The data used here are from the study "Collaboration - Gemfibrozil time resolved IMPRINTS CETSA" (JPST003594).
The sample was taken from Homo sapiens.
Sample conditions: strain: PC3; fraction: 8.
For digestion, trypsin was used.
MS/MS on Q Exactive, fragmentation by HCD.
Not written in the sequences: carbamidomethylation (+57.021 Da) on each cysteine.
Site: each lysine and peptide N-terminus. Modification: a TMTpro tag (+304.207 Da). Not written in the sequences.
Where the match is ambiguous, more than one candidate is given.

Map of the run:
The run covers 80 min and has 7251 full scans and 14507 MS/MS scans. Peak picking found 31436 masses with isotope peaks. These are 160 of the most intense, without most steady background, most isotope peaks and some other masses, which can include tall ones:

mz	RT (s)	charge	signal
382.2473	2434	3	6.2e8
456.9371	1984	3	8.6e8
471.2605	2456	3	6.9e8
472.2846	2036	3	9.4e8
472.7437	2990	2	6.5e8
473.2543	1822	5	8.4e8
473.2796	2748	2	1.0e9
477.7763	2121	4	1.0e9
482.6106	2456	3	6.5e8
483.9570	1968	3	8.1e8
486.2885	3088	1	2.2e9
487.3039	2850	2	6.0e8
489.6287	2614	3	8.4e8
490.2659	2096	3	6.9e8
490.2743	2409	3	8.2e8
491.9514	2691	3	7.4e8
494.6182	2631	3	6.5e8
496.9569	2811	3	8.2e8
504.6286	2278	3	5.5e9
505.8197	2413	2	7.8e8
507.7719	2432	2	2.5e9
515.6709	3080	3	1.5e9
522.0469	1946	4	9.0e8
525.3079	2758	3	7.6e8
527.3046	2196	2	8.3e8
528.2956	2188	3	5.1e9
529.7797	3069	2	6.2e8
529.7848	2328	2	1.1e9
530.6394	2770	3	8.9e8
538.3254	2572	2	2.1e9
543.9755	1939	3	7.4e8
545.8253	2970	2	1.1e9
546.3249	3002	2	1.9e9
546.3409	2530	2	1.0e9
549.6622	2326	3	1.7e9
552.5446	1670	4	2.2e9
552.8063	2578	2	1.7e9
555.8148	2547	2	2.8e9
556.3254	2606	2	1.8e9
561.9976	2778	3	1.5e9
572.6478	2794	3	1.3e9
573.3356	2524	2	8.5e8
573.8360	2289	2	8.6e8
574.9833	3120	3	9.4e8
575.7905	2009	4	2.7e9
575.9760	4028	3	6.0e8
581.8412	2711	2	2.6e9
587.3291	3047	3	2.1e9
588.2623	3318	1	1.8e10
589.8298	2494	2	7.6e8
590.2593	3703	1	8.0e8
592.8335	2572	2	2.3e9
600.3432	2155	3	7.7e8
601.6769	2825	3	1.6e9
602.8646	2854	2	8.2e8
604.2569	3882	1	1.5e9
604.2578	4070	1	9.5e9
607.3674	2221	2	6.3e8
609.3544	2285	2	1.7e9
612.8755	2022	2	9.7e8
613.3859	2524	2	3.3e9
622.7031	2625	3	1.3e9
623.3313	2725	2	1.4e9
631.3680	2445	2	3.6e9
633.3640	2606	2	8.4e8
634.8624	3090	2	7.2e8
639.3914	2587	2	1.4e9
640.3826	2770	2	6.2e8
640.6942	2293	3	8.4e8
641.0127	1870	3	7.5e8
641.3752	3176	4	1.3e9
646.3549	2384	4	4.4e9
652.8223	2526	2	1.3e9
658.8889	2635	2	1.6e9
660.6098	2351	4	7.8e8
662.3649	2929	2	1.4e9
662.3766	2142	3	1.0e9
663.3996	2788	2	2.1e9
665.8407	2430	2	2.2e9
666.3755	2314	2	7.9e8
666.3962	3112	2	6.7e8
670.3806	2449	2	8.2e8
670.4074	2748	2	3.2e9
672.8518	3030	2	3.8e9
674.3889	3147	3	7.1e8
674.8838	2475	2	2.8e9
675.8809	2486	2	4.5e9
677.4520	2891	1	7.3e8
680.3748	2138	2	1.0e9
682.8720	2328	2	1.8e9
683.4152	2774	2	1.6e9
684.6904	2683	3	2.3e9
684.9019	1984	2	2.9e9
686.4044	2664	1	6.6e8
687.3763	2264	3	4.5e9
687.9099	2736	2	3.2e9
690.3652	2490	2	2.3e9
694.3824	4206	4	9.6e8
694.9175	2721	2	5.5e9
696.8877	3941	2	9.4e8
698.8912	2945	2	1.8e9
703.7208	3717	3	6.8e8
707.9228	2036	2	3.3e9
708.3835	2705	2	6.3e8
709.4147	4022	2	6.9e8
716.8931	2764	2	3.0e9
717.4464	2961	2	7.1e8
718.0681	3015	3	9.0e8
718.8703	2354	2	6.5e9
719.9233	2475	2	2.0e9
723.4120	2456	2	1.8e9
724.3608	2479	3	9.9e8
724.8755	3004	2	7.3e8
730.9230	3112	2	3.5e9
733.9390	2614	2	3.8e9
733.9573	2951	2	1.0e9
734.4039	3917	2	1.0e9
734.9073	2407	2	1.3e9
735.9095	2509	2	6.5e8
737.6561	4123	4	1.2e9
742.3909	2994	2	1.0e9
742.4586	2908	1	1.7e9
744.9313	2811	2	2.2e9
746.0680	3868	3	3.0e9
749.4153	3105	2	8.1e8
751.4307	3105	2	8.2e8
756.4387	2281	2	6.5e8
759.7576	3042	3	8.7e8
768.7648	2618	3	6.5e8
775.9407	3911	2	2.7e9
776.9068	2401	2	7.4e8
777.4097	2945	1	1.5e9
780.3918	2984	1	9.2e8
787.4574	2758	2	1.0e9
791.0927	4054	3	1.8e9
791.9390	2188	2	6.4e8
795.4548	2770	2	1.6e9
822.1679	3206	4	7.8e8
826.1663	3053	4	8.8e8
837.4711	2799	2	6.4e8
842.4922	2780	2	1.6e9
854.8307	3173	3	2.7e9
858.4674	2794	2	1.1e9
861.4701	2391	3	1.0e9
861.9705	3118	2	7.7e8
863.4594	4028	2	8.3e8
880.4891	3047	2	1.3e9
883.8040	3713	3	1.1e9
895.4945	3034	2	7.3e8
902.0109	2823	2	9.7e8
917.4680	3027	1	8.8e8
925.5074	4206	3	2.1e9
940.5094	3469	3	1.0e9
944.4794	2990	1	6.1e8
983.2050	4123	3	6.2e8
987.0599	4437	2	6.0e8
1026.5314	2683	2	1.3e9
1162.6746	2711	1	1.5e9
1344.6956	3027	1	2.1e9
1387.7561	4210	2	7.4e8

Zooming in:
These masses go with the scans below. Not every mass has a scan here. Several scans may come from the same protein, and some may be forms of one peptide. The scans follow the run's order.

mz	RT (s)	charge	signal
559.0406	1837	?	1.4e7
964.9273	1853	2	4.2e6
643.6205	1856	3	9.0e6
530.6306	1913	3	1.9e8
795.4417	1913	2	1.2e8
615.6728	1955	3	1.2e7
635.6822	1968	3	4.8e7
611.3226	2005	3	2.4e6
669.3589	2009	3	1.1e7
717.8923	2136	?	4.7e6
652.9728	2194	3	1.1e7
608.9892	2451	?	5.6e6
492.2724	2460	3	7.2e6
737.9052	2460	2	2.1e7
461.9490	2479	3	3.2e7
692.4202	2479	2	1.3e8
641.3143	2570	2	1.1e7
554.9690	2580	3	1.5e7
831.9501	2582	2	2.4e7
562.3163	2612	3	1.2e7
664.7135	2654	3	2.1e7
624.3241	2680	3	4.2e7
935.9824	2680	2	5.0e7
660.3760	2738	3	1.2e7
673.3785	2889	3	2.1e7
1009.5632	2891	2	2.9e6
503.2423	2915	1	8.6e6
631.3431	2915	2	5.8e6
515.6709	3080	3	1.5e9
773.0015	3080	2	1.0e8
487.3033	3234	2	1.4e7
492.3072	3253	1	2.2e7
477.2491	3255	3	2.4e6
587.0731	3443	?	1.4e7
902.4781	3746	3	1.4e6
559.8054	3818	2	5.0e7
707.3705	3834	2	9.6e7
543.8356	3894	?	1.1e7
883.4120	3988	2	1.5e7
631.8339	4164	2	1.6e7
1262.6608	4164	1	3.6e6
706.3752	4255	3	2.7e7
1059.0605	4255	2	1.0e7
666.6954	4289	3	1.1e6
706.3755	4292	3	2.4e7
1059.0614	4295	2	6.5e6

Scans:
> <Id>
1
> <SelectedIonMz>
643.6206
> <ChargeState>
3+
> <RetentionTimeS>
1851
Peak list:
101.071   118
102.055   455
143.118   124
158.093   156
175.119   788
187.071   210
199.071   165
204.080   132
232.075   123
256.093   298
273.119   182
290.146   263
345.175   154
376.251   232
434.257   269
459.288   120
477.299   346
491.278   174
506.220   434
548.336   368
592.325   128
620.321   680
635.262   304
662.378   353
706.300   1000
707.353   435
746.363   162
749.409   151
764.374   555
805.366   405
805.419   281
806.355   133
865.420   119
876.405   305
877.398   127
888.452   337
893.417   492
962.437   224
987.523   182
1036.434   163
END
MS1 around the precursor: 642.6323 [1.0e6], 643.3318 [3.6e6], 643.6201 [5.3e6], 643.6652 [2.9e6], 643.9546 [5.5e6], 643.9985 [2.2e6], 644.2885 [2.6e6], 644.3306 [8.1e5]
Proposed peptide: EGESGECAVAESEDR (prob. 0.99)
Protein: Biorientation of chromosomes in cell division protein 1-like 1 (BOD1L1, Q8NFC6)
Matched peaks: y6 = 706.300, y1 = 175.119, b3 = 620.321, b5 = 764.374, b6 = 893.417, immonium E = 102.055, b4 = 707.353, y4 = 506.220, y7 = 805.366, y8 = 876.405, y5 = 635.262, b1 = 434.257, y2 = 290.146, int(GE) = 187.071, y2-NH3 = 273.119, b2 = 491.278, y9 = 1036.434, b5-H2O = 746.363, y1-NH3 = 158.093, int(CA-CO) = 204.080, a3 = 592.325, int(CA) = 232.075, a6 = 865.420

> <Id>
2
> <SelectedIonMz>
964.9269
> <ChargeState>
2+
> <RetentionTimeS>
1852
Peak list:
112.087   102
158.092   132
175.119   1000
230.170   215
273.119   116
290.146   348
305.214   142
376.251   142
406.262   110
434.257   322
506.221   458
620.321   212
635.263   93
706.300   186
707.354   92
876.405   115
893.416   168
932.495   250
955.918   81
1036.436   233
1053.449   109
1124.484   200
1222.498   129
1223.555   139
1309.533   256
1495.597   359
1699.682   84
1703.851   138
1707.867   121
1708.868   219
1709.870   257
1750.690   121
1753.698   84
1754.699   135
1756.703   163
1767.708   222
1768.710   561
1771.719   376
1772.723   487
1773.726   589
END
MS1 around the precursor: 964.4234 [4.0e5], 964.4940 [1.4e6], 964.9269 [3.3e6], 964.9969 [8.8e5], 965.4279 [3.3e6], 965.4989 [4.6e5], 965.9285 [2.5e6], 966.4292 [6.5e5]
Same neutral mass as scan 1, at another charge and at about the same time. Shared peaks include scan 1's b6, y1, y2, y4, y5, y6, y8 and y9.
Proposed peptide: EGESGECAVAESEDR (prob. 0.99)
Protein: Biorientation of chromosomes in cell division protein 1-like 1 (BOD1L1, Q8NFC6)
Matched peaks: y1 = 175.119, y4 = 506.221, y14 = 1495.597, y2 = 290.146, b1 = 434.257, y12 = 1309.533, y9 = 1036.436, b3 = 620.321, b8 = 1124.484, y6 = 706.300, b6 = 893.416, intact tag = 305.214, b9 = 1223.555, y1-NH3 = 158.092, y11 = 1222.498, y2-NH3 = 273.119, y8 = 876.405, a1 = 406.262, b7 = 1053.449, immonium R-NH3 = 112.087, y5 = 635.263, b4 = 707.354, precursor-H2O^2 = 955.918

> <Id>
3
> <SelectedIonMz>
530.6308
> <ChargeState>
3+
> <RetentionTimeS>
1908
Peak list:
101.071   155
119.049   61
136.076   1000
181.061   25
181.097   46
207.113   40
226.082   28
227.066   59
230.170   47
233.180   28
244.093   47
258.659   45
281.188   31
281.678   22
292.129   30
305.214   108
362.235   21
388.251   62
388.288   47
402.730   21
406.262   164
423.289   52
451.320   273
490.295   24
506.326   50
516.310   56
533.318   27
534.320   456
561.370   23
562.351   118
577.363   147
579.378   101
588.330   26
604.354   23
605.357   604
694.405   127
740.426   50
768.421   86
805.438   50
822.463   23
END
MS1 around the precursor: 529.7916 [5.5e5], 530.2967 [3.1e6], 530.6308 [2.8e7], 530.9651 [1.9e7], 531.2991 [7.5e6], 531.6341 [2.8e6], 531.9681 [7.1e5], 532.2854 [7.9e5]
Proposed peptide: TQAYQDQK (prob. 0.99)
Protein: Phosphoglucomutase-1 (PGM1, P36871)
Matched peaks: immonium Y = 136.076, b3 = 605.357, b2 = 534.320, y1 = 451.320, b1 = 406.262, immonium Q = 101.071, a3 = 577.363, y3 = 694.405, y2-NH3 = 562.351, intact tag = 305.214, y2 = 579.378, b4 = 768.421, b2-H2O = 516.310, y4-NH3 = 805.438, a4 = 740.426, a2 = 506.326, int(QD) = 244.093, int(YQ) = 292.129, b3-NH3 = 588.330, y2-H2O = 561.370, y4 = 822.463, y2-NH3^2 = 281.678, y4-H2O^2 = 402.730

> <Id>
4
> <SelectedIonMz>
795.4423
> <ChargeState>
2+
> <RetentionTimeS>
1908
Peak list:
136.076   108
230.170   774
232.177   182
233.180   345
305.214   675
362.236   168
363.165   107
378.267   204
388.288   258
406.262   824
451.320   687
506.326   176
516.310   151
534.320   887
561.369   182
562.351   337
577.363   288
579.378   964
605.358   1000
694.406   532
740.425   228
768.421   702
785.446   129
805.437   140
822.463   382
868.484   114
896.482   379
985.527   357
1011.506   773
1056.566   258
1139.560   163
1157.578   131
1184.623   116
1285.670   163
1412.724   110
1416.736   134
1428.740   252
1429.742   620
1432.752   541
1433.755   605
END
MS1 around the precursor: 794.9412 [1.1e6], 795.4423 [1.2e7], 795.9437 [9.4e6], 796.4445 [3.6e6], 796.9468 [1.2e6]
Same neutral mass as scan 3, in a different charge state and at about the same time. The peaks in common include that scan's b1, b2, b3, b4, y1, y2, y3 and y4.
Proposed peptide: TQAYQDQK (prob. 0.99)
Protein: Phosphoglucomutase-1 (PGM1, P36871)
Matched peaks: b3 = 605.358, y2 = 579.378, b2 = 534.320, b1 = 406.262, b6 = 1011.506, b4 = 768.421, y1 = 451.320, intact tag = 305.214, y3 = 694.406, y4 = 822.463, b5 = 896.482, y5 = 985.527, y2-NH3 = 562.351, a3 = 577.363, y6 = 1056.566, a4 = 740.425, a1 = 378.267, y2-H2O = 561.369, a2 = 506.326, b7 = 1139.560, b2-H2O = 516.310, y4-NH3 = 805.437, y7 = 1184.623, a5 = 868.484, immonium Y = 136.076, int(QAY) = 363.165

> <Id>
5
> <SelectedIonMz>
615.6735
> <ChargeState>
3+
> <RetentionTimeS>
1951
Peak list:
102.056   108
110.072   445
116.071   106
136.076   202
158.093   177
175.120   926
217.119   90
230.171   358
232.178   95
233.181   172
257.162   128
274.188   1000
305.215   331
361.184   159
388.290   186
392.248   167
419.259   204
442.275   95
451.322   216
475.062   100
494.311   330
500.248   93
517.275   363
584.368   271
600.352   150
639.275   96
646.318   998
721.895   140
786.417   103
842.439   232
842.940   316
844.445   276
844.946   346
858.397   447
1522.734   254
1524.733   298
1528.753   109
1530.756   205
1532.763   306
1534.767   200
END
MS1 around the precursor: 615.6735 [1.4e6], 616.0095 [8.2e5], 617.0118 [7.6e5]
Proposed peptide: SYKPDENEVR (prob. 0.99)
Protein: Bifunctional purine biosynthesis protein ATIC (ATIC, P31939)
Matched peaks: y2 = 274.188, y5 = 646.318, y1 = 175.120, y7 = 858.397, y4 = 517.275, intact tag = 305.215, b3^2 = 494.311, immonium Y = 136.076, y1-NH3 = 158.093, b1 = 392.248, b5^2 = 600.352, b7^2 = 721.895, y2-NH3 = 257.162, immonium E = 102.056, b8^2 = 786.417, y4-NH3 = 500.248

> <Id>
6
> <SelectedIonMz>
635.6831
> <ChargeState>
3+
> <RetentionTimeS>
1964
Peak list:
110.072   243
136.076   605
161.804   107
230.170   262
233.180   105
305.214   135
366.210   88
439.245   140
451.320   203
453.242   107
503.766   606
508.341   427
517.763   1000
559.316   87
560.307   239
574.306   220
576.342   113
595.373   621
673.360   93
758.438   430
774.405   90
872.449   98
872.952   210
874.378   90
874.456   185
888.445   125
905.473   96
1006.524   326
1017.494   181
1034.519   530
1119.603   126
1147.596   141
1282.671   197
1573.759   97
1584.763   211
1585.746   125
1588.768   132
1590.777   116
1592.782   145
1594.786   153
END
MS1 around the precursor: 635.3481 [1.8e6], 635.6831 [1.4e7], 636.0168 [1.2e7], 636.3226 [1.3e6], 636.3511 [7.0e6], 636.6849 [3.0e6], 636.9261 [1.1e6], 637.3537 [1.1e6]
Proposed peptide: RDNTNEIYSGK (prob. 0.99)
Protein: Integrin beta-1 (ITGB1, P05556)
Matched peaks: b6^2 = 517.763, y3 = 595.373, immonium Y = 136.076, b6 = 1034.519, y4 = 758.438, y2 = 508.341, a6 = 1006.524, b7^2 = 574.306, y1 = 451.320, b6-NH3 = 1017.494, b7 = 1147.596, intact tag = 305.214, a7 = 1119.603, b5-NH3 = 888.445, b2 = 576.342, b5^2 = 453.242, b5 = 905.473, b3-NH3 = 673.360, b4-NH3 = 774.405, b2-NH3 = 559.316

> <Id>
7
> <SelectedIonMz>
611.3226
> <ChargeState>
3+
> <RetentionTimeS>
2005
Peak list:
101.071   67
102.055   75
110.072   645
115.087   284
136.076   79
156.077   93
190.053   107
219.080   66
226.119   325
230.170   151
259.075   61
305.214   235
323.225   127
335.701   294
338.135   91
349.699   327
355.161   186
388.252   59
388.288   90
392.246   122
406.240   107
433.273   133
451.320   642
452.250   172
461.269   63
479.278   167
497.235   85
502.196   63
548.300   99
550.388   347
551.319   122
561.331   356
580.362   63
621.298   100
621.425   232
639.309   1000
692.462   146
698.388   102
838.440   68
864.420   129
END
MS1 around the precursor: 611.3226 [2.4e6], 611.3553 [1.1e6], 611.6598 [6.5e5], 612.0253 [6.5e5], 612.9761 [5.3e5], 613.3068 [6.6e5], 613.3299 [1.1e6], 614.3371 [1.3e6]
Proposed peptide: SSCPQEM[+15.9949]AAVK (prob. 0.99)
Protein: Acyl-protein thioesterase 2 (LYPLA2, O95372)
Matched peaks: b3 = 639.309, y1 = 451.320, y2 = 550.388, intact tag = 305.214, y3 = 621.425, int(PQE) = 355.161, b2 = 479.278, y4 = 692.462, b5 = 864.420, b1 = 392.246, b3-H2O = 621.298, immonium E = 102.055, immonium Q = 101.071, int(PQEM[+15.9949]) = 502.196, b2-H2O = 461.269

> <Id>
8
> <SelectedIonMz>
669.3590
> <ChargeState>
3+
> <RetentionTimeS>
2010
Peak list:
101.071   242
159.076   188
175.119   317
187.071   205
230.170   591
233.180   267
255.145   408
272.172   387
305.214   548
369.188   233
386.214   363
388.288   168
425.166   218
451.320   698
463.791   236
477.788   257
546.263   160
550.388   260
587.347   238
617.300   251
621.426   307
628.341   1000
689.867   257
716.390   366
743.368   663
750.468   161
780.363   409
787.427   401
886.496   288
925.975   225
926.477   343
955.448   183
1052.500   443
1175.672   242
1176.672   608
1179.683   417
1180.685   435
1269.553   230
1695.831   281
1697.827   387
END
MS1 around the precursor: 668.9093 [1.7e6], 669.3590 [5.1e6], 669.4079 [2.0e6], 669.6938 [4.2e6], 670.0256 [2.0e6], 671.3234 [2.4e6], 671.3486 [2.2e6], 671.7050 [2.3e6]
Proposed peptide: KGCPPDDIENPR (prob. 0.99)
Protein: Integrin beta-1 (ITGB1, P05556)
Matched peaks: y5 = 628.341, y6 = 743.368, intact tag = 305.214, y9 = 1052.500, y2-NH3 = 255.145, y2 = 272.172, y3 = 386.214, y1 = 175.119, b7^2 = 689.867, b3^2 = 477.788, y3-NH3 = 369.188, y11 = 1269.553, int(PPDD) = 425.166, y8 = 955.448

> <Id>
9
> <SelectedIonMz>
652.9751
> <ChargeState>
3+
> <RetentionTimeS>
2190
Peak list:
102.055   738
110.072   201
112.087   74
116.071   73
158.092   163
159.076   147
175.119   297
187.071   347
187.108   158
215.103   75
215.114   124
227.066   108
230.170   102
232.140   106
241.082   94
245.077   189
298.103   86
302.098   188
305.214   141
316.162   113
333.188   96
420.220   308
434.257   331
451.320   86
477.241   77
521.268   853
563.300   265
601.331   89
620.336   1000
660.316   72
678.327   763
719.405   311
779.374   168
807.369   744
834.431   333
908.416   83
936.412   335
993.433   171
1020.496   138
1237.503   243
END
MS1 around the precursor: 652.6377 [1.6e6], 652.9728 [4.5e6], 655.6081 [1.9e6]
Proposed peptide: EEDEEGEDVVTSTGR picked at isotope +1 (prob. 0.99)
Protein: Biorientation of chromosomes in cell division protein 1-like 1 (BOD1L1, Q8NFC6)
Matched peaks: y6 = 620.336, y5 = 521.268, b3 = 678.327, b4 = 807.369, immonium E = 102.055, int(EG) = 187.071, b5 = 936.412, y8 = 834.431, b1 = 434.257, y7 = 719.405, y4 = 420.220, y1 = 175.119, b2 = 563.300, b8 = 1237.503, int(ED) = 245.077, int(GED) = 302.098, b6 = 993.433, a4 = 779.374, y1-NH3 = 158.092, int(DV-CO) = 187.108, int(TG) = 159.076, intact tag = 305.214, y10 = 1020.496, y2-NH3 = 215.114, y3-NH3 = 316.162, int(ED-H2O) = 227.066, y2 = 232.140, y3 = 333.188, a5 = 908.416, int(DV) = 215.103, immonium R-NH3 = 112.087, b3-H2O = 660.316

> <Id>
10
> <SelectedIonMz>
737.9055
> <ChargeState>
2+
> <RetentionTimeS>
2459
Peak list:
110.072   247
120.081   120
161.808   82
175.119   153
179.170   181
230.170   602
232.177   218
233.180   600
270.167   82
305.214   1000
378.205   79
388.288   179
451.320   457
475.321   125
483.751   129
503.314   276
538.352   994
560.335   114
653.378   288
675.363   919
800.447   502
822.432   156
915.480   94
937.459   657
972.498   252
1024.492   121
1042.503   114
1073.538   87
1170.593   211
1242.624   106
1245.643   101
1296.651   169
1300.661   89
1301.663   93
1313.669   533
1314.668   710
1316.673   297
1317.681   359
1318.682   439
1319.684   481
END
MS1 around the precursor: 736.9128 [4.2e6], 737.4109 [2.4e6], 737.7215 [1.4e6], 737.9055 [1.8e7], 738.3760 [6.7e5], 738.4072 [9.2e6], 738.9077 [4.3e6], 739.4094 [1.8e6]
Proposed peptide: PTGDFDSK (prob. 0.99)
Protein: Eukaryotic translation initiation factor 3 subunit G (EIF3G, O75821)
Matched peaks: intact tag = 305.214, y2 = 538.352, b4 = 675.363, b6 = 937.459, y4 = 800.447, y1 = 451.320, y3 = 653.378, b2 = 503.314, y6 = 972.498, b5 = 822.432, a2 = 475.321, b7 = 1024.492, immonium F = 120.081, b3 = 560.335, y5 = 915.480, y7 = 1073.538

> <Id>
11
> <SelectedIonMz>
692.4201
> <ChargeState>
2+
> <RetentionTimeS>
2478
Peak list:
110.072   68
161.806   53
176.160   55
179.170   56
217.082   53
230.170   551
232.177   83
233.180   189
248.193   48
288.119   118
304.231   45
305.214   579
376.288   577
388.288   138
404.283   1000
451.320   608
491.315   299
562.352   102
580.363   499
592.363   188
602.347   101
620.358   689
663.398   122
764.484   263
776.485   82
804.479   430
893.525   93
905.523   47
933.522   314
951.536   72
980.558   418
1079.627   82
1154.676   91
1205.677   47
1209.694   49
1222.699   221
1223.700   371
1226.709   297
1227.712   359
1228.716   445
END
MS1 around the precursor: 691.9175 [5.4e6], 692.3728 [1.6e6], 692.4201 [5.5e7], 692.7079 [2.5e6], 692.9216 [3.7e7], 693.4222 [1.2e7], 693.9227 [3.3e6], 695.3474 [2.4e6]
Proposed peptide: VSEAIEK (prob. 0.98)
Protein: a variant or close relative of Serine/threonine-protein phosphatase 2A activator (PTPA, Q15257)
Matched peaks: b1 = 404.283, b3 = 620.358, y1 = 451.320, intact tag = 305.214, a1 = 376.288, y2 = 580.363, b5 = 804.479, y6 = 980.558, b6 = 933.522, b2 = 491.315, y4 = 764.484, a3 = 592.363, int(SEA) = 288.119, y2-H2O = 562.352, b3-H2O = 602.347, y5 = 893.525, a5 = 776.485, int(SE) = 217.082, a6 = 905.523

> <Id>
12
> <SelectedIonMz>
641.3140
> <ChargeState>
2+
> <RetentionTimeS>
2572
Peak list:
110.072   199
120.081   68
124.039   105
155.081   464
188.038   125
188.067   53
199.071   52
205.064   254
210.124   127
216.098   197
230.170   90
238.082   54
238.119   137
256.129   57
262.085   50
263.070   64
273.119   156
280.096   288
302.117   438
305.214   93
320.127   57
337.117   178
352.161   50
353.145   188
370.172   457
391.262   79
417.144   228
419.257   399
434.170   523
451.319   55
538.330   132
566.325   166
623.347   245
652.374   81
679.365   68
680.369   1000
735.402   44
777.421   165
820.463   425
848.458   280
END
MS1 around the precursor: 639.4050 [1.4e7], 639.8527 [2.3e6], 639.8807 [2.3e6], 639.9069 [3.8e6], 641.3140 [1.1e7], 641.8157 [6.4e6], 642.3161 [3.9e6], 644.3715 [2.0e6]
Proposed peptide: NFGGPAPGM[+15.9949]N (prob. 0.99)
Protein: Importin-7 (IPO7, O95373)
Matched peaks: b4 = 680.369, y4 = 434.170, int(GP) = 155.081, y4-CH4SO = 370.172, int(PGM[+15.9949]) = 302.117, a6 = 820.463, b1 = 419.257, y2 = 280.096, b6 = 848.458, int(GM[+15.9949]) = 205.064, b3 = 623.347, y4-NH3 = 417.144, y2-CH4SO = 216.098, y3 = 337.117, b2 = 566.325, b5 = 777.421, y3-CH4SO = 273.119, a2 = 538.330, intact tag = 305.214, a4 = 652.374, a1 = 391.262, immonium F = 120.081, y2-NH3 = 263.070, y2-H2O = 262.085

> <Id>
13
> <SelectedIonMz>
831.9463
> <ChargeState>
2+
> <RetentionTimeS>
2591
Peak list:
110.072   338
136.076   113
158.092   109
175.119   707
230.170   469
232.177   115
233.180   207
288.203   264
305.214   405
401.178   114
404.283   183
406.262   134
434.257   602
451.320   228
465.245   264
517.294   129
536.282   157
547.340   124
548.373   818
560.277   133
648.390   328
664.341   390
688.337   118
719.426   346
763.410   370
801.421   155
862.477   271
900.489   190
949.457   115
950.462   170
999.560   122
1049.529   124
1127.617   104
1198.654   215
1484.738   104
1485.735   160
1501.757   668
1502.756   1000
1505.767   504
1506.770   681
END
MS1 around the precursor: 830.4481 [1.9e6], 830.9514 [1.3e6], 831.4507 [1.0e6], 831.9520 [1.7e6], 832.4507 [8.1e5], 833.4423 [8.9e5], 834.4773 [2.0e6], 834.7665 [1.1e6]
Proposed peptide: CAQVVLQAANER (prob. 0.99)
Protein: Fascin (FSCN1, Q16658)
Matched peaks: y1 = 175.119, intact tag = 305.214, b3 = 664.341, b4 = 763.410, b5 = 862.477, b1 = 465.245, y11 = 1198.654, y8 = 900.489, b2 = 536.282, y7 = 801.421, y5 = 560.277, y9 = 999.560, y6 = 688.337, y3-NH3 = 401.178, y1-NH3 = 158.092, y10 = 1127.617

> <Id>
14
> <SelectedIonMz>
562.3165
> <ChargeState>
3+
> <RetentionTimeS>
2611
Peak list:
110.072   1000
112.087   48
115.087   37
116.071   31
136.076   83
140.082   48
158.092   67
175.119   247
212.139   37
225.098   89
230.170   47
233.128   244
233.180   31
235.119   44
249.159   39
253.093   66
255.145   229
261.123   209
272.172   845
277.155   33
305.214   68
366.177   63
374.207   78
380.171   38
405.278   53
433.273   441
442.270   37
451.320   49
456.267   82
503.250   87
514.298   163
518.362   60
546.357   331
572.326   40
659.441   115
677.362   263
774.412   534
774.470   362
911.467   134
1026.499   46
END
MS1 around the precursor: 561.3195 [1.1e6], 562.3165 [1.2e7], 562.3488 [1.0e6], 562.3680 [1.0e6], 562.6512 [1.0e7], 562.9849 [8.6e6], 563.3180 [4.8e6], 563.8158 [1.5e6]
Proposed peptide: QLIDHPYLEPR (prob. 0.99)
Protein: Serine/threonine-protein phosphatase 2A activator (PTPA, Q15257)
Matched peaks: immonium H = 110.072, y2 = 272.172, y6 = 774.412, b1 = 433.273, b4 = 774.470, b2 = 546.357, y5 = 677.362, y1 = 175.119, int(PY-CO) = 233.128, y2-NH3 = 255.145, int(PY) = 261.123, y4 = 514.298, y7 = 911.467, b3 = 659.441, int(DH-CO) = 225.098, int(PYLE) = 503.250, immonium Y = 136.076, b5^2 = 456.267, int(PYL) = 374.207, intact tag = 305.214, y1-NH3 = 158.092, int(DH) = 253.093, int(IDH) = 366.177, a2 = 518.362, a1 = 405.278, immonium R-NH3 = 112.087, y8 = 1026.499, int(HP) = 235.119, int(YL-CO) = 249.159, int(YL) = 277.155

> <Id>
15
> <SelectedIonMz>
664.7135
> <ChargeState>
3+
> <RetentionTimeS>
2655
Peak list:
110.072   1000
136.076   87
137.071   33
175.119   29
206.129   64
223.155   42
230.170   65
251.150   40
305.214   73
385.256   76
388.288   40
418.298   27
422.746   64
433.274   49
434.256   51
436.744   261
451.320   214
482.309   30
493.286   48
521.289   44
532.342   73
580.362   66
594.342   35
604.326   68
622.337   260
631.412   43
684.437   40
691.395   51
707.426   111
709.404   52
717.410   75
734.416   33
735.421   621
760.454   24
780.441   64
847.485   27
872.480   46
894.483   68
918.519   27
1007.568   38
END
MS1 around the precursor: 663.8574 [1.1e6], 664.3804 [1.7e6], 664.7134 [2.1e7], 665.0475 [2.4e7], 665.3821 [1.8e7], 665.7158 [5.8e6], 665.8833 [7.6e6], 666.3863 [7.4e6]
Proposed peptide: ESTLHLINAEEK (prob. 0.99)
Protein: Biorientation of chromosomes in cell division protein 1-like 1 (BOD1L1, Q8NFC6)
Matched peaks: immonium H = 110.072, b4 = 735.421, b5^2 = 436.744, b3 = 622.337, y1 = 451.320, a4 = 707.426, b4-H2O = 717.410, intact tag = 305.214, b3-H2O = 604.326, y5 = 894.483, y2 = 580.362, y4 = 780.441, y3 = 709.404, y3-H2O = 691.395, b1 = 434.256, b6^2 = 493.286, b5 = 872.480, b2 = 521.289, int(LH-CO) = 223.155, int(LH) = 251.150, y6 = 1007.568, a3 = 594.342

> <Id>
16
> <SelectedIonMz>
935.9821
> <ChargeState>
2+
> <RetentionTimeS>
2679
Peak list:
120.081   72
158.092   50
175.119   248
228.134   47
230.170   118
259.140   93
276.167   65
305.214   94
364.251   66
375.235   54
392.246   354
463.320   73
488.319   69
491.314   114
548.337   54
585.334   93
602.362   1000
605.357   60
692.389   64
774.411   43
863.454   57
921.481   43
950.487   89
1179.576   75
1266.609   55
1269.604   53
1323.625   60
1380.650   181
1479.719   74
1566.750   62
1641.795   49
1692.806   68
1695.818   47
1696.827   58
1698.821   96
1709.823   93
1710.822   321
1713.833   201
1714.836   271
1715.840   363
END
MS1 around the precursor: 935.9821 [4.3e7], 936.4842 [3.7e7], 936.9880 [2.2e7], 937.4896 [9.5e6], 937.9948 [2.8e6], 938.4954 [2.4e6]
Proposed peptide: SVGGSGGGSFGDNLVTR (prob. 0.99)
Protein: Prelamin-A/C (LMNA, P02545)
Matched peaks: y5 = 602.362, b1 = 392.246, y1 = 175.119, y15 = 1380.650, b2 = 491.314, intact tag = 305.214, y2-NH3 = 259.140, y5-NH3 = 585.334, b9 = 950.487, y12 = 1179.576, y16 = 1479.719, a2 = 463.320, immonium F = 120.081, y4 = 488.319, a1 = 364.251, y2 = 276.167, b5 = 692.389, b4 = 605.357, y14 = 1323.625, b8 = 863.454, y13 = 1266.609, b3 = 548.337, y3 = 375.235, b12 = 1269.604, y1-NH3 = 158.092, int(NL) = 228.134, y8 = 921.481, y7 = 774.411

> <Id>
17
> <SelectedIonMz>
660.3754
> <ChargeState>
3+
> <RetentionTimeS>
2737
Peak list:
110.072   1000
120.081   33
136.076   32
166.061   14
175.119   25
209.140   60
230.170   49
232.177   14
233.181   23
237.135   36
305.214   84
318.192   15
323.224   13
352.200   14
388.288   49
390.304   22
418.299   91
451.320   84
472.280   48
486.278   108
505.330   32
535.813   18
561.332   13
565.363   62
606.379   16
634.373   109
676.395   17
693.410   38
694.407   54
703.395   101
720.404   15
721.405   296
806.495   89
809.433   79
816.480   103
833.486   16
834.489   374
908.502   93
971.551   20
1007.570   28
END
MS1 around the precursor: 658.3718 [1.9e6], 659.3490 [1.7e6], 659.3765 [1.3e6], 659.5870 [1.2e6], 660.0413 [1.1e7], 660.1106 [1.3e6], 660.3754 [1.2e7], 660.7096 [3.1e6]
Proposed peptide: LSESLHVVDENK picked at isotope +1 (prob. 0.99)
Protein: Biorientation of chromosomes in cell division protein 1-like 1 (BOD1L1, Q8NFC6)
Matched peaks: immonium H = 110.072, b5 = 834.489, b4 = 721.405, b3 = 634.373, b6^2 = 486.278, b5-H2O = 816.480, b4-H2O = 703.395, y5 = 908.502, b1 = 418.299, a5 = 806.495, intact tag = 305.214, y1 = 451.320, y4 = 809.433, y2 = 565.363, int(HV-CO) = 209.140, y3 = 694.407, a4 = 693.410, int(HV) = 237.135, b2 = 505.330, y6 = 1007.570, a1 = 390.304, b6 = 971.551, b7^2 = 535.813, y3-H2O = 676.395, a3 = 606.379

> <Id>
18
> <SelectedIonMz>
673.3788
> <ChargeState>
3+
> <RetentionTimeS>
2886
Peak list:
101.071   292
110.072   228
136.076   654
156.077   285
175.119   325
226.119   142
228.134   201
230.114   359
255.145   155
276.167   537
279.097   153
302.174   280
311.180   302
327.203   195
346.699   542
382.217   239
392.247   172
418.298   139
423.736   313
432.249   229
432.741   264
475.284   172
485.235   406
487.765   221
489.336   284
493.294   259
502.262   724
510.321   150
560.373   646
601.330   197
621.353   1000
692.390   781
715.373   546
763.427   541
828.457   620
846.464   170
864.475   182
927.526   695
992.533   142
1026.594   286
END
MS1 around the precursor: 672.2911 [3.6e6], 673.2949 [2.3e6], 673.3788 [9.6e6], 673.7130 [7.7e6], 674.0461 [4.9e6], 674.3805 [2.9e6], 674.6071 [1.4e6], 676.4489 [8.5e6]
Proposed peptide: STQAATQVVLNVPETR (prob. 0.99)
Protein: Mitochondrial-processing peptidase subunit beta (PMPCB, O75439)
Matched peaks: b3 = 621.353, b4 = 692.390, y4 = 502.262, y8 = 927.526, y7 = 828.457, y6 = 715.373, b5 = 763.427, y2 = 276.167, y4-NH3 = 485.235, int(TQ) = 230.114, y1 = 175.119, immonium Q = 101.071, y9 = 1026.594, b2 = 493.294, int(QV) = 228.134, y5 = 601.330, int(QVV) = 327.203, b6 = 864.475, b2-H2O = 475.284, b1 = 392.247, b6-H2O = 846.464, b7 = 992.533

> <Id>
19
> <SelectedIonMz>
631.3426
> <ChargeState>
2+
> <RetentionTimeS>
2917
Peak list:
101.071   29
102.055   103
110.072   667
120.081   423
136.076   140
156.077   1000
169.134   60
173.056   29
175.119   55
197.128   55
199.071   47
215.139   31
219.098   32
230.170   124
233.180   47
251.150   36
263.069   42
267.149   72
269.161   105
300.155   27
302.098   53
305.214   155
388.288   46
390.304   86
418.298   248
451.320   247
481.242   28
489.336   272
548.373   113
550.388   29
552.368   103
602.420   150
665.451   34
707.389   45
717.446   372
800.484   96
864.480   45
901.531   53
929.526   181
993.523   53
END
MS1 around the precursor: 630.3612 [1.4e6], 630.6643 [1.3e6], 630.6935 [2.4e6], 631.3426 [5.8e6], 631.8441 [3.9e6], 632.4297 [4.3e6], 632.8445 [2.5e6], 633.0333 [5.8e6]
Proposed peptide: LALDM[+15.9949]EIH (prob. 0.99)
Protein: Prelamin-A/C (LMNA, P02545)
Matched peaks: y1 = 156.077, immonium H = 110.072, b4 = 717.446, b2 = 489.336, b1 = 418.298, b6-CH4SO = 929.526, intact tag = 305.214, b3 = 602.420, y2 = 269.161, immonium E = 102.055, b5-CH4SO = 800.484, a1 = 390.304, b6 = 993.523, b5 = 864.480, int(DM[+15.9949]) = 263.069, y2-H2O = 251.150, y4-CH4SO = 481.242, int(ALD) = 300.155

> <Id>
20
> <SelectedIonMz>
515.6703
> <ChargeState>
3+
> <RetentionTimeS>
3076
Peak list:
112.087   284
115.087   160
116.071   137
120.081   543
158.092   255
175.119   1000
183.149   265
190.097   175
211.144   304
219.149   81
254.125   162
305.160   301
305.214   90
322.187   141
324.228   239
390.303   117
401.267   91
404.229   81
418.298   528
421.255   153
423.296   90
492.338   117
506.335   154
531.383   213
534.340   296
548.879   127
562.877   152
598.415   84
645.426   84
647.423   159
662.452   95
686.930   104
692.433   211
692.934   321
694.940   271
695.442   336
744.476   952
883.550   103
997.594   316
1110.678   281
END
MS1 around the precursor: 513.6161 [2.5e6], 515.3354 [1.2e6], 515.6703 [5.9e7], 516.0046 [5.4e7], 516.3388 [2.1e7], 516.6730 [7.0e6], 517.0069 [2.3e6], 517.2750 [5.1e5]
Proposed peptide: LINRPIIVFR (prob. 0.99)
Protein: Fascin (FSCN1, Q16658)
Matched peaks: y1 = 175.119, y6 = 744.476, immonium F = 120.081, b1 = 418.298, y8-NH3 = 997.594, int(PI) = 211.144, y2-NH3 = 305.160, y4 = 534.340, immonium R-NH3 = 112.087, y9-NH3 = 1110.678, int(PI-CO) = 183.149, y1-NH3 = 158.092, int(PII) = 324.228, b2 = 531.383, y5 = 647.423, b6^2 = 506.335, y3 = 421.255, b7^2 = 562.877, y2 = 322.187, a1 = 390.303, y7-NH3 = 883.550, b4^2 = 401.267, int(PIIV) = 423.296, intact tag = 305.214, b3 = 645.426, y3-NH3 = 404.229

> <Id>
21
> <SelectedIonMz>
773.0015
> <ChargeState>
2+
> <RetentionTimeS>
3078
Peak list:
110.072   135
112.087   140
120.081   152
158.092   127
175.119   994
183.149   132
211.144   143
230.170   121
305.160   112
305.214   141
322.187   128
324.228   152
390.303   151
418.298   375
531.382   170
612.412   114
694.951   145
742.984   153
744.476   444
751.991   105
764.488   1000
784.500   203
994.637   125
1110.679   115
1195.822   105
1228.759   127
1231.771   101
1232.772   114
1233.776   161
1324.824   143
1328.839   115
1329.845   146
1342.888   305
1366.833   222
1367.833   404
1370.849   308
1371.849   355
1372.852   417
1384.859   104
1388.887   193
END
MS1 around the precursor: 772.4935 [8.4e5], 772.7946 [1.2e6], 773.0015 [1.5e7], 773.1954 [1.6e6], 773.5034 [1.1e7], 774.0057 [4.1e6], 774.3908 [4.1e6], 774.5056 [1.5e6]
The same neutral mass as scan 20, in a different charge state and at about the same time. Recurring here: scan 20's b1, b2, y1, y2 and y6.
Proposed peptide: LINRPIIVFR (prob. 0.99)
Protein: Fascin (FSCN1, Q16658)
Matched peaks: precursor-NH3^2 = 764.488, y1 = 175.119, y6 = 744.476, b1 = 418.298, b4-NH3 = 784.500, b2 = 531.382, int(PII) = 324.228, immonium F = 120.081, a1 = 390.303, int(PI) = 211.144, intact tag = 305.214, immonium R-NH3 = 112.087, int(PI-CO) = 183.149, y2 = 322.187, y1-NH3 = 158.092, b6-NH3 = 994.637, y9-NH3 = 1110.679, b8^2 = 612.412, y2-NH3 = 305.160

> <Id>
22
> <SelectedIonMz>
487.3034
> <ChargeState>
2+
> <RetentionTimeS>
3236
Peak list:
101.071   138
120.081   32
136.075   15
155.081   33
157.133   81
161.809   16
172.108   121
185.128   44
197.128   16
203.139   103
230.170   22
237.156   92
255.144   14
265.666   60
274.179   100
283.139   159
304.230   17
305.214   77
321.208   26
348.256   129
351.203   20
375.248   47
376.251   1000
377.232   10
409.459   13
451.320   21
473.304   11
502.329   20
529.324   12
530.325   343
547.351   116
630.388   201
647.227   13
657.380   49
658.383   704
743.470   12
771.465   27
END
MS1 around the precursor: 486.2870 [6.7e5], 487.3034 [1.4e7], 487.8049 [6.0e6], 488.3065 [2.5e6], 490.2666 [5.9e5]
Proposed peptide: APGQLAL (prob. 0.95)
Protein: Bifunctional purine biosynthesis protein ATIC (ATIC, P31939) (or a close relative)
Matched peaks: b1 = 376.251, b4 = 658.383, b3 = 530.325, a4 = 630.388, int(PGQ) = 283.139, immonium Q = 101.071, a1 = 348.256, y2 = 203.139, intact tag = 305.214, y2-H2O = 185.128, int(PG) = 155.081, b5 = 771.465, a3 = 502.329, a5 = 743.470, b2 = 473.304

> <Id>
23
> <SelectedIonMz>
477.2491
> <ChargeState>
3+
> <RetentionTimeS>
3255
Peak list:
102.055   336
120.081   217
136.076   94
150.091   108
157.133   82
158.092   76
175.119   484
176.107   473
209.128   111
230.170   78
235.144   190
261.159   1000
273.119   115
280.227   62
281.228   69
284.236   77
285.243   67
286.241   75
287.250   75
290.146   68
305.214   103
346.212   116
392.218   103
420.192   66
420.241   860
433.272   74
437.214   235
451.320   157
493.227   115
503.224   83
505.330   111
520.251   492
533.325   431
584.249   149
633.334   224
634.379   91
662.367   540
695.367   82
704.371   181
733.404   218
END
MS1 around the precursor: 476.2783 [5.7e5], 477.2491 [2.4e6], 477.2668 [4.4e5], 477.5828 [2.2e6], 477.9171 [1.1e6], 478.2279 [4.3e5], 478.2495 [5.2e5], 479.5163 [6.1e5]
Proposed peptide: DLEALM[+15.9949]FDR (prob. 0.99)
Protein: Phosphoglucomutase-1 (PGM1, P36871)
Matched peaks: b1 = 420.241, b3 = 662.367, y4-CH4SO = 520.251, y1 = 175.119, b2 = 533.325, immonium E = 102.055, y3 = 437.214, y5-CH4SO = 633.334, b4 = 733.404, immonium F = 120.081, y6-CH4SO = 704.371, y4 = 584.249, y2-NH3 = 273.119, a2 = 505.330, intact tag = 305.214, a3 = 634.379, y1-NH3 = 158.092, y2 = 290.146

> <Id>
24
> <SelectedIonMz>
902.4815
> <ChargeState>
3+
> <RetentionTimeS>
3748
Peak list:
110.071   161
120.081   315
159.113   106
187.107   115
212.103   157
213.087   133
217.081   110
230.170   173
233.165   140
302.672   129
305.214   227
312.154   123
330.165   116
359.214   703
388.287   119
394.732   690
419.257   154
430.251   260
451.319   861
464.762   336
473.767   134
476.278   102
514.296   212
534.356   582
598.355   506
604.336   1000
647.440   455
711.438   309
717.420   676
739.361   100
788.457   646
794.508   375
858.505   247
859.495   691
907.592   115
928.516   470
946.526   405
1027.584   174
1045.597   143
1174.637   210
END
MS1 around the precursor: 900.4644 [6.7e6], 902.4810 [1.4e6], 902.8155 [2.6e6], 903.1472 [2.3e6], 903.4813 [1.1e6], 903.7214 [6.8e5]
Proposed peptide: NGQLAASVETAGDSELFLM[+15.9949]K (prob. 0.99)
Protein: Fascin (FSCN1, Q16658)
Matched peaks: b3 = 604.336, y1 = 451.319, b6 = 859.495, b4 = 717.420, b5 = 788.457, y2-CH4SO = 534.356, y2 = 598.355, b7-H2O = 928.516, y3-CH4SO = 647.440, b7 = 946.526, y4-CH4SO = 794.508, immonium F = 120.081, y3 = 711.438, y4 = 858.505, intact tag = 305.214, b9 = 1174.637, b8-H2O = 1027.584, b1 = 419.257, b8 = 1045.597, int(VET-H2O) = 312.154, int(VET) = 330.165, y5-CH4SO = 907.592, int(SV) = 187.107, int(SE) = 217.081, int(SV-CO) = 159.113, b2 = 476.278

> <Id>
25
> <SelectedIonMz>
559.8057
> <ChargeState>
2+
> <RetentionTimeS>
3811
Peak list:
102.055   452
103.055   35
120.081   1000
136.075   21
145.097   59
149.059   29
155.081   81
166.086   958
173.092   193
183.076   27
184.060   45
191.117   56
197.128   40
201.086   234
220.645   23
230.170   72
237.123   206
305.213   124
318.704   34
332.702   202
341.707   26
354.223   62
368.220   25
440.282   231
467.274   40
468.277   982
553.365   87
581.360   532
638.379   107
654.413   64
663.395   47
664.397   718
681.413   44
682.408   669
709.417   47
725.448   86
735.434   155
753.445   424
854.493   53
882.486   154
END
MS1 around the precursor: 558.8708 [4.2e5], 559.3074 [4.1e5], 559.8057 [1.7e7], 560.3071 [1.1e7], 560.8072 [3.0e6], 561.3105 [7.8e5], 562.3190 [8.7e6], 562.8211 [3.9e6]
Proposed peptide: YLTAEAF (prob. 0.99)
Protein: Fascin (FSCN1, Q16658)
Matched peaks: immonium F = 120.081, b1 = 468.277, y1 = 166.086, b3-H2O = 664.397, b3 = 682.408, b2 = 581.360, immonium E = 102.055, b4 = 753.445, int(AE) = 201.086, a1 = 440.282, y2 = 237.123, int(TA) = 173.092, b4-H2O = 735.434, b5 = 882.486, intact tag = 305.213, a2 = 553.365, a4 = 725.448, int(TA-H2O) = 155.081, a3 = 654.413, int(TA-CO) = 145.097, a5 = 854.493, int(AE-H2O) = 183.076, immonium Y = 136.075

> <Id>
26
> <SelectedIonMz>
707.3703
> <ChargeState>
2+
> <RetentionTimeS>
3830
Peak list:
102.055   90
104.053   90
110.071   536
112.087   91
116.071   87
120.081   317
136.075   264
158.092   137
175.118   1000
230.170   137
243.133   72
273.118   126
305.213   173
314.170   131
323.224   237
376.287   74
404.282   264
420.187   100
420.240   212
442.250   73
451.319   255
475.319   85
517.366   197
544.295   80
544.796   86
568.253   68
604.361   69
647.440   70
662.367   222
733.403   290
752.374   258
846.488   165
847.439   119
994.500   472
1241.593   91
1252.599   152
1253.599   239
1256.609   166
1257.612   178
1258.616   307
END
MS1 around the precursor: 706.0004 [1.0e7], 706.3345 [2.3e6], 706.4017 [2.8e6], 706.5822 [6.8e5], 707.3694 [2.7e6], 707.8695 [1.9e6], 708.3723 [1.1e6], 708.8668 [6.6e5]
Against scan 23, the neutral mass is about 16.00 Da lighter. Recurring here: that scan's b1, b3, b4 and y1. Moved by the same mass: that scan's y4 to 568.253.
Proposed peptide: DLEALMFDR (prob. 0.99)
Protein: Phosphoglucomutase-1 (PGM1, P36871)
Matched peaks: y1 = 175.118, y8 = 994.500, immonium F = 120.081, b4 = 733.403, y6 = 752.374, b3 = 662.367, b1 = 420.240, intact tag = 305.213, b5 = 846.488, y1-NH3 = 158.092, int(LEA) = 314.170, y2-NH3 = 273.118, y3-NH3 = 420.187, immonium R-NH3 = 112.087, immonium E = 102.055, immonium M = 104.053, int(LE) = 243.133, y4 = 568.253

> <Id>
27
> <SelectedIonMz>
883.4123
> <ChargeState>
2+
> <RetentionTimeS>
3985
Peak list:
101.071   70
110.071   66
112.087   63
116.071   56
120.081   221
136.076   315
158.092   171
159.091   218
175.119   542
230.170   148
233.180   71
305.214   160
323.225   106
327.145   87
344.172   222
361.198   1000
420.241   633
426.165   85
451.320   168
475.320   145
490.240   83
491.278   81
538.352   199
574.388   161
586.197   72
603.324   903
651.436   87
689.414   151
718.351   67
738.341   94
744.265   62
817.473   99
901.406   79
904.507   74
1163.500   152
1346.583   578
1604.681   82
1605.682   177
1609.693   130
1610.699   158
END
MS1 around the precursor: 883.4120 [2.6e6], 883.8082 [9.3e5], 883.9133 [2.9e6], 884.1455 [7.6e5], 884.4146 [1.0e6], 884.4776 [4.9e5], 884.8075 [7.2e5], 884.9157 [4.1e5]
Proposed peptide: N[+0.9840]ASCYFDIEWR (prob. 0.99)
Protein: Fascin (FSCN1, Q16658)
Matched peaks: y2 = 361.198, y4 = 603.324, b1 = 420.241, y10 = 1346.583, y1 = 175.119, immonium Y = 136.076, y2-NH3 = 344.172, immonium F = 120.081, immonium W = 159.091, y1-NH3 = 158.092, intact tag = 305.214, b7 = 1163.500, b4 = 738.341, int(YFD) = 426.165, y3 = 490.240, b2 = 491.278, b5 = 901.406, int(CYFD) = 586.197, y5 = 718.351, immonium R-NH3 = 112.087

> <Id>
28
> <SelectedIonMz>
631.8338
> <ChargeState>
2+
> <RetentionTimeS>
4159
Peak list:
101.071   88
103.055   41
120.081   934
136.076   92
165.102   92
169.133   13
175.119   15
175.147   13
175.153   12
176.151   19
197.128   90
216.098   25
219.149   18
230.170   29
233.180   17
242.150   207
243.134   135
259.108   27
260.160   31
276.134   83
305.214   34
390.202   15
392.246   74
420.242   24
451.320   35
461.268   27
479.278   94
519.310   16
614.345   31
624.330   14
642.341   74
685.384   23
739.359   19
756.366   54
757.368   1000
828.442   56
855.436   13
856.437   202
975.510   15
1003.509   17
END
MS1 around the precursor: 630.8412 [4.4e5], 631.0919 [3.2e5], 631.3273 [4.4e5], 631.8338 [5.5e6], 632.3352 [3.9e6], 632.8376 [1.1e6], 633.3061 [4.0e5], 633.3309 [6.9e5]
Proposed peptide: SSYDVFQL (prob. 0.99)
Protein: Fascin (FSCN1, Q16658)
Matched peaks: b4 = 757.368, immonium F = 120.081, y2-H2O = 242.150, b5 = 856.437, y2-NH3 = 243.134, b2 = 479.278, immonium Y = 136.076, immonium Q = 101.071, int(FQ) = 276.134, b3 = 642.341, b1 = 392.246, a5 = 828.442, intact tag = 305.214, a3 = 614.345, y2 = 260.160, b2-H2O = 461.268, b4-H2O = 739.359, b6 = 1003.509, y3-NH3 = 390.202, a6 = 975.510, b3-H2O = 624.330

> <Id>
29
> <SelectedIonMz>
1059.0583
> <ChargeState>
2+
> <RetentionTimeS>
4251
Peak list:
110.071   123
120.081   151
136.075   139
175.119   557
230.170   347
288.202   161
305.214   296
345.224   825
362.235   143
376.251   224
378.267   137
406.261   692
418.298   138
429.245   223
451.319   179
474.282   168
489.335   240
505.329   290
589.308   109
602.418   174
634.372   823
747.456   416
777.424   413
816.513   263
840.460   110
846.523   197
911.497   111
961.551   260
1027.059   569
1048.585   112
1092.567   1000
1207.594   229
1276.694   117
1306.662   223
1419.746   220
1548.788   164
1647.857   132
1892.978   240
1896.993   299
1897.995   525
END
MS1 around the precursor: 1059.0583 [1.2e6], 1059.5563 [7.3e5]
Proposed peptide: TVEIVDSVEAYATM[+15.9949]LR (prob. 0.99)
Protein: Phosphoglucomutase-1 (PGM1, P36871)
Matched peaks: y10-CH4SO = 1092.567, b3 = 634.372, b1 = 406.261, precursor-CH4SO^2 = 1027.059, y1 = 175.119, b4 = 747.456, y7-CH4SO = 777.424, intact tag = 305.214, b2 = 505.329, b6 = 961.551, y11-CH4SO = 1207.594, y12-CH4SO = 1306.662, y13-CH4SO = 1419.746, b5 = 846.523, y14-CH4SO = 1548.788, y2 = 288.202, immonium Y = 136.075, a1 = 378.267, y15-CH4SO = 1647.857, b9 = 1276.694, b7 = 1048.585, y5-H2O = 589.308

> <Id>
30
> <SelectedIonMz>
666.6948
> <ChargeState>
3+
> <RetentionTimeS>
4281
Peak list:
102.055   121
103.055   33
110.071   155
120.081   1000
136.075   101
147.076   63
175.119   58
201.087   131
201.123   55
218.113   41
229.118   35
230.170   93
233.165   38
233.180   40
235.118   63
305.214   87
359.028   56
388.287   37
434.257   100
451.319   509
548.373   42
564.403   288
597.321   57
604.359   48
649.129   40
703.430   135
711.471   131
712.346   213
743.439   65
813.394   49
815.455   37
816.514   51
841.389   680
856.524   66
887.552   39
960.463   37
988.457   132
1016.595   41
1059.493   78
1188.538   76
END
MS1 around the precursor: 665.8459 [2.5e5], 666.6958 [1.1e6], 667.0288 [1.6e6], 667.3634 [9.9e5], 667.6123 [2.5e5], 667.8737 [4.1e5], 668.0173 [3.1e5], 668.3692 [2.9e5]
Proposed peptide: EYN[+0.9840]EFAEVFLK (prob. 0.99)
Protein: Importin-7 (IPO7, O95373)
Matched peaks: immonium F = 120.081, b4 = 841.389, y1 = 451.319, y2 = 564.403, b3 = 712.346, b5 = 988.457, int(AE) = 201.087, y3 = 711.471, immonium E = 102.055, immonium Y = 136.075, b1 = 434.257, intact tag = 305.214, b6 = 1059.493, b7 = 1188.538, b2 = 597.321, int(EV-CO) = 201.123, a4 = 813.394, a5 = 960.463, int(EV) = 229.118

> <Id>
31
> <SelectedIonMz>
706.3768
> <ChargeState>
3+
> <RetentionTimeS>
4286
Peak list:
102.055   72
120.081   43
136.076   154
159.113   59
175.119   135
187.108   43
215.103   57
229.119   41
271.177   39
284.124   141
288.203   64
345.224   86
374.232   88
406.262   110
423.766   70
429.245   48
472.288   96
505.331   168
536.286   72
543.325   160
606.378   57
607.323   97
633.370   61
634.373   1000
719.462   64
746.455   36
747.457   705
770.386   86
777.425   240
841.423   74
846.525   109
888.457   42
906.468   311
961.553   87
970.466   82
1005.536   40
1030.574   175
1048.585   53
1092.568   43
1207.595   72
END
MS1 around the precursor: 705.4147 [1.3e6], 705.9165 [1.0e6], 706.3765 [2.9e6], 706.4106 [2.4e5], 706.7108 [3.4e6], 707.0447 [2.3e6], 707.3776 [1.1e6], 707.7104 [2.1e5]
The same neutral mass as scan 29, at another charge. The peaks in common include that scan's b2, b3, b4, b5, b6, b7, y1 and y2.
Proposed peptide: TVEIVDSVEAYATM[+15.9949]LR (prob. 0.99)
Protein: Phosphoglucomutase-1 (PGM1, P36871)
Matched peaks: b3 = 634.373, b4 = 747.457, y8-CH4SO = 906.468, y7-CH4SO = 777.425, b7-H2O = 1030.574, b2 = 505.331, y5-CH4SO = 543.325, immonium Y = 136.076, y1 = 175.119, b1 = 406.262, b5 = 846.525, y5 = 607.323, y4-CH4SO = 472.288, b6 = 961.553, y6 = 770.386, y8 = 970.466, y7 = 841.423, y4 = 536.286, y11-CH4SO = 1207.595, immonium E = 102.055, y2 = 288.203, a4 = 719.462, int(SV-CO) = 159.113, int(VD) = 215.103, a3 = 606.378, b7 = 1048.585, y10-CH4SO = 1092.568, int(SV) = 187.108, int(VE) = 229.119, y9-CH4SO = 1005.536, y2-NH3 = 271.177

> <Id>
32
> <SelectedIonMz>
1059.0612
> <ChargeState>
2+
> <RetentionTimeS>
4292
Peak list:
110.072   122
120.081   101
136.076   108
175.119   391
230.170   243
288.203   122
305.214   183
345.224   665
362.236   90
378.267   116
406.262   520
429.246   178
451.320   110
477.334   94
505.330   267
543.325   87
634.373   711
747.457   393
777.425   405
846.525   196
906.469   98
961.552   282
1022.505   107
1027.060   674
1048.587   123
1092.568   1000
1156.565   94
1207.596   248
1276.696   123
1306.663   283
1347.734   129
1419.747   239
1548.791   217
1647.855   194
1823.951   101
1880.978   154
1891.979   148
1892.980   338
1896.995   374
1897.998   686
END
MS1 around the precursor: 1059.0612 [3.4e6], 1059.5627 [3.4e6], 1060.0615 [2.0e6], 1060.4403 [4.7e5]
Same neutral mass as scan 31, in a different charge state and at about the same time. Recurring here: that scan's b2, b3, b4, b5, b6, b7, y1 and y2.
Proposed peptide: TVEIVDSVEAYATM[+15.9949]LR (prob. 0.99)
Protein: Phosphoglucomutase-1 (PGM1, P36871)
Matched peaks: y10-CH4SO = 1092.568, b3 = 634.373, precursor-CH4SO^2 = 1027.060, b1 = 406.262, y7-CH4SO = 777.425, b4 = 747.457, y1 = 175.119, y12-CH4SO = 1306.663, b6 = 961.552, b2 = 505.330, y11-CH4SO = 1207.596, y13-CH4SO = 1419.747, y14-CH4SO = 1548.791, b5 = 846.525, y15-CH4SO = 1647.855, intact tag = 305.214, b10 = 1347.734, b9 = 1276.696, b7 = 1048.587, y2 = 288.203, a1 = 378.267, immonium Y = 136.076, y8-CH4SO = 906.469, y10 = 1156.565, a2 = 477.334, y5-CH4SO = 543.325

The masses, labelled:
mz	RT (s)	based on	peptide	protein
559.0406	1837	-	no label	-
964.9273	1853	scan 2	EGESGECAVAESEDR	BOD1L1
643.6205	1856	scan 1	EGESGECAVAESEDR	BOD1L1
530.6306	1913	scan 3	TQAYQDQK	PGM1
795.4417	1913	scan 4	TQAYQDQK	PGM1
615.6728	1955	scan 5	SYKPDENEVR	ATIC
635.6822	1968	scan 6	RDNTNEIYSGK	ITGB1
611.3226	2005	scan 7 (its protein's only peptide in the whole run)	SSCPQEM[+15.9949]AAVK	LYPLA2 (rests on one peptide)
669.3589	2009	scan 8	KGCPPDDIENPR	ITGB1
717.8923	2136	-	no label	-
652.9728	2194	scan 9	EEDEEGEDVVTSTGR picked at isotope +1	BOD1L1
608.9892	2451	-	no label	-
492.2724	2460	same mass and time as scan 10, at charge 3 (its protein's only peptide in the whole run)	PTGDFDSK	EIF3G (rests on one peptide)
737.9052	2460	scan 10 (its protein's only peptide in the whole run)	PTGDFDSK	EIF3G (rests on one peptide)
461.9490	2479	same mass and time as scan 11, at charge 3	VSEAIEK	a variant or close relative of PTPA
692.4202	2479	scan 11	VSEAIEK	a variant or close relative of PTPA
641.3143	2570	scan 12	NFGGPAPGM[+15.9949]N	IPO7
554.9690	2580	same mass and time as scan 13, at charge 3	CAQVVLQAANER	FSCN1
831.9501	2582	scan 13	CAQVVLQAANER	FSCN1
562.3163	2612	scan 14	QLIDHPYLEPR	PTPA
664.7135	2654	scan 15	ESTLHLINAEEK	BOD1L1
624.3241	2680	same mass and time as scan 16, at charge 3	SVGGSGGGSFGDNLVTR	LMNA
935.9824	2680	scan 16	SVGGSGGGSFGDNLVTR	LMNA
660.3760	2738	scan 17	LSESLHVVDENK picked at isotope +1	BOD1L1
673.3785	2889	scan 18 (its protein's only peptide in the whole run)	STQAATQVVLNVPETR	PMPCB (rests on one peptide)
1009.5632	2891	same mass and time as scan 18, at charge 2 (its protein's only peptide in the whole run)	STQAATQVVLNVPETR	PMPCB (rests on one peptide)
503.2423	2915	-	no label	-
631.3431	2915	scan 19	LALDM[+15.9949]EIH	LMNA
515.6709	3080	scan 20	LINRPIIVFR	FSCN1
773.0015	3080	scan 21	LINRPIIVFR	FSCN1
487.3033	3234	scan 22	APGQLAL	ATIC (or a close relative)
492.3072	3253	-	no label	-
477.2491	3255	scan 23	DLEALM[+15.9949]FDR	PGM1
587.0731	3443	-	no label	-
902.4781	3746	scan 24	NGQLAASVETAGDSELFLM[+15.9949]K	FSCN1
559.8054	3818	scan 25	YLTAEAF	FSCN1
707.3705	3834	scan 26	DLEALMFDR	PGM1
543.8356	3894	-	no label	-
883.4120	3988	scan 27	N[+0.9840]ASCYFDIEWR	FSCN1
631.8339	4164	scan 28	SSYDVFQL	FSCN1
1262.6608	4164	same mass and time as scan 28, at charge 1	SSYDVFQL	FSCN1
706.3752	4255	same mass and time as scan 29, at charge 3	TVEIVDSVEAYATM[+15.9949]LR	PGM1
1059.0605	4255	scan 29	TVEIVDSVEAYATM[+15.9949]LR	PGM1
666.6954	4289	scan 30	EYN[+0.9840]EFAEVFLK	IPO7
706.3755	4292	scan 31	TVEIVDSVEAYATM[+15.9949]LR	PGM1
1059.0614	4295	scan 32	TVEIVDSVEAYATM[+15.9949]LR	PGM1

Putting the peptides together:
- Scans 1, 2, 9, 15 and 17: 4 peptides of Biorientation of chromosomes in cell division protein 1-like 1 (BOD1L1, Q8NFC6). These scans cover residues 634-645, 1612-1626, 1862-1876 and 2451-2462 of its 3051 residues.
- Scans 3, 4, 23, 26, 29, 31 and 32: 3 peptides of Phosphoglucomutase-1 (PGM1, P36871). These scans cover residues 9-16, 185-200 and 444-452 of its 562 residues.
- Scans 5 and 22: 2 peptides of Bifunctional purine biosynthesis protein ATIC (ATIC, P31939). These scans cover residues 2-8 and 370-379 of its 592 residues. 1 of the peptides could also come from a close relative.
- Scans 6 and 8: 2 peptides of Integrin beta-1 (ITGB1, P05556). These scans cover residues 73-84 and 541-551 of its 798 residues.
- Scans 11 and 14: 2 peptides of Serine/threonine-protein phosphatase 2A activator (PTPA, Q15257) or of its close relatives.
- Scans 12 and 30: 2 peptides of Importin-7 (IPO7, O95373). These scans cover residues 284-294 and 1029-1038 of its 1038 residues.
- Scans 13, 20, 21, 24, 25, 27 and 28: 6 peptides of Fascin (FSCN1, Q16658). These scans cover residues 23-29, 260-271, 331-341, 360-389 and 409-416 of its 493 residues.
- Scans 16 and 19: 2 peptides of Prelamin-A/C (LMNA, P02545). These scans cover residues 367-374 and 628-644 of its 664 residues.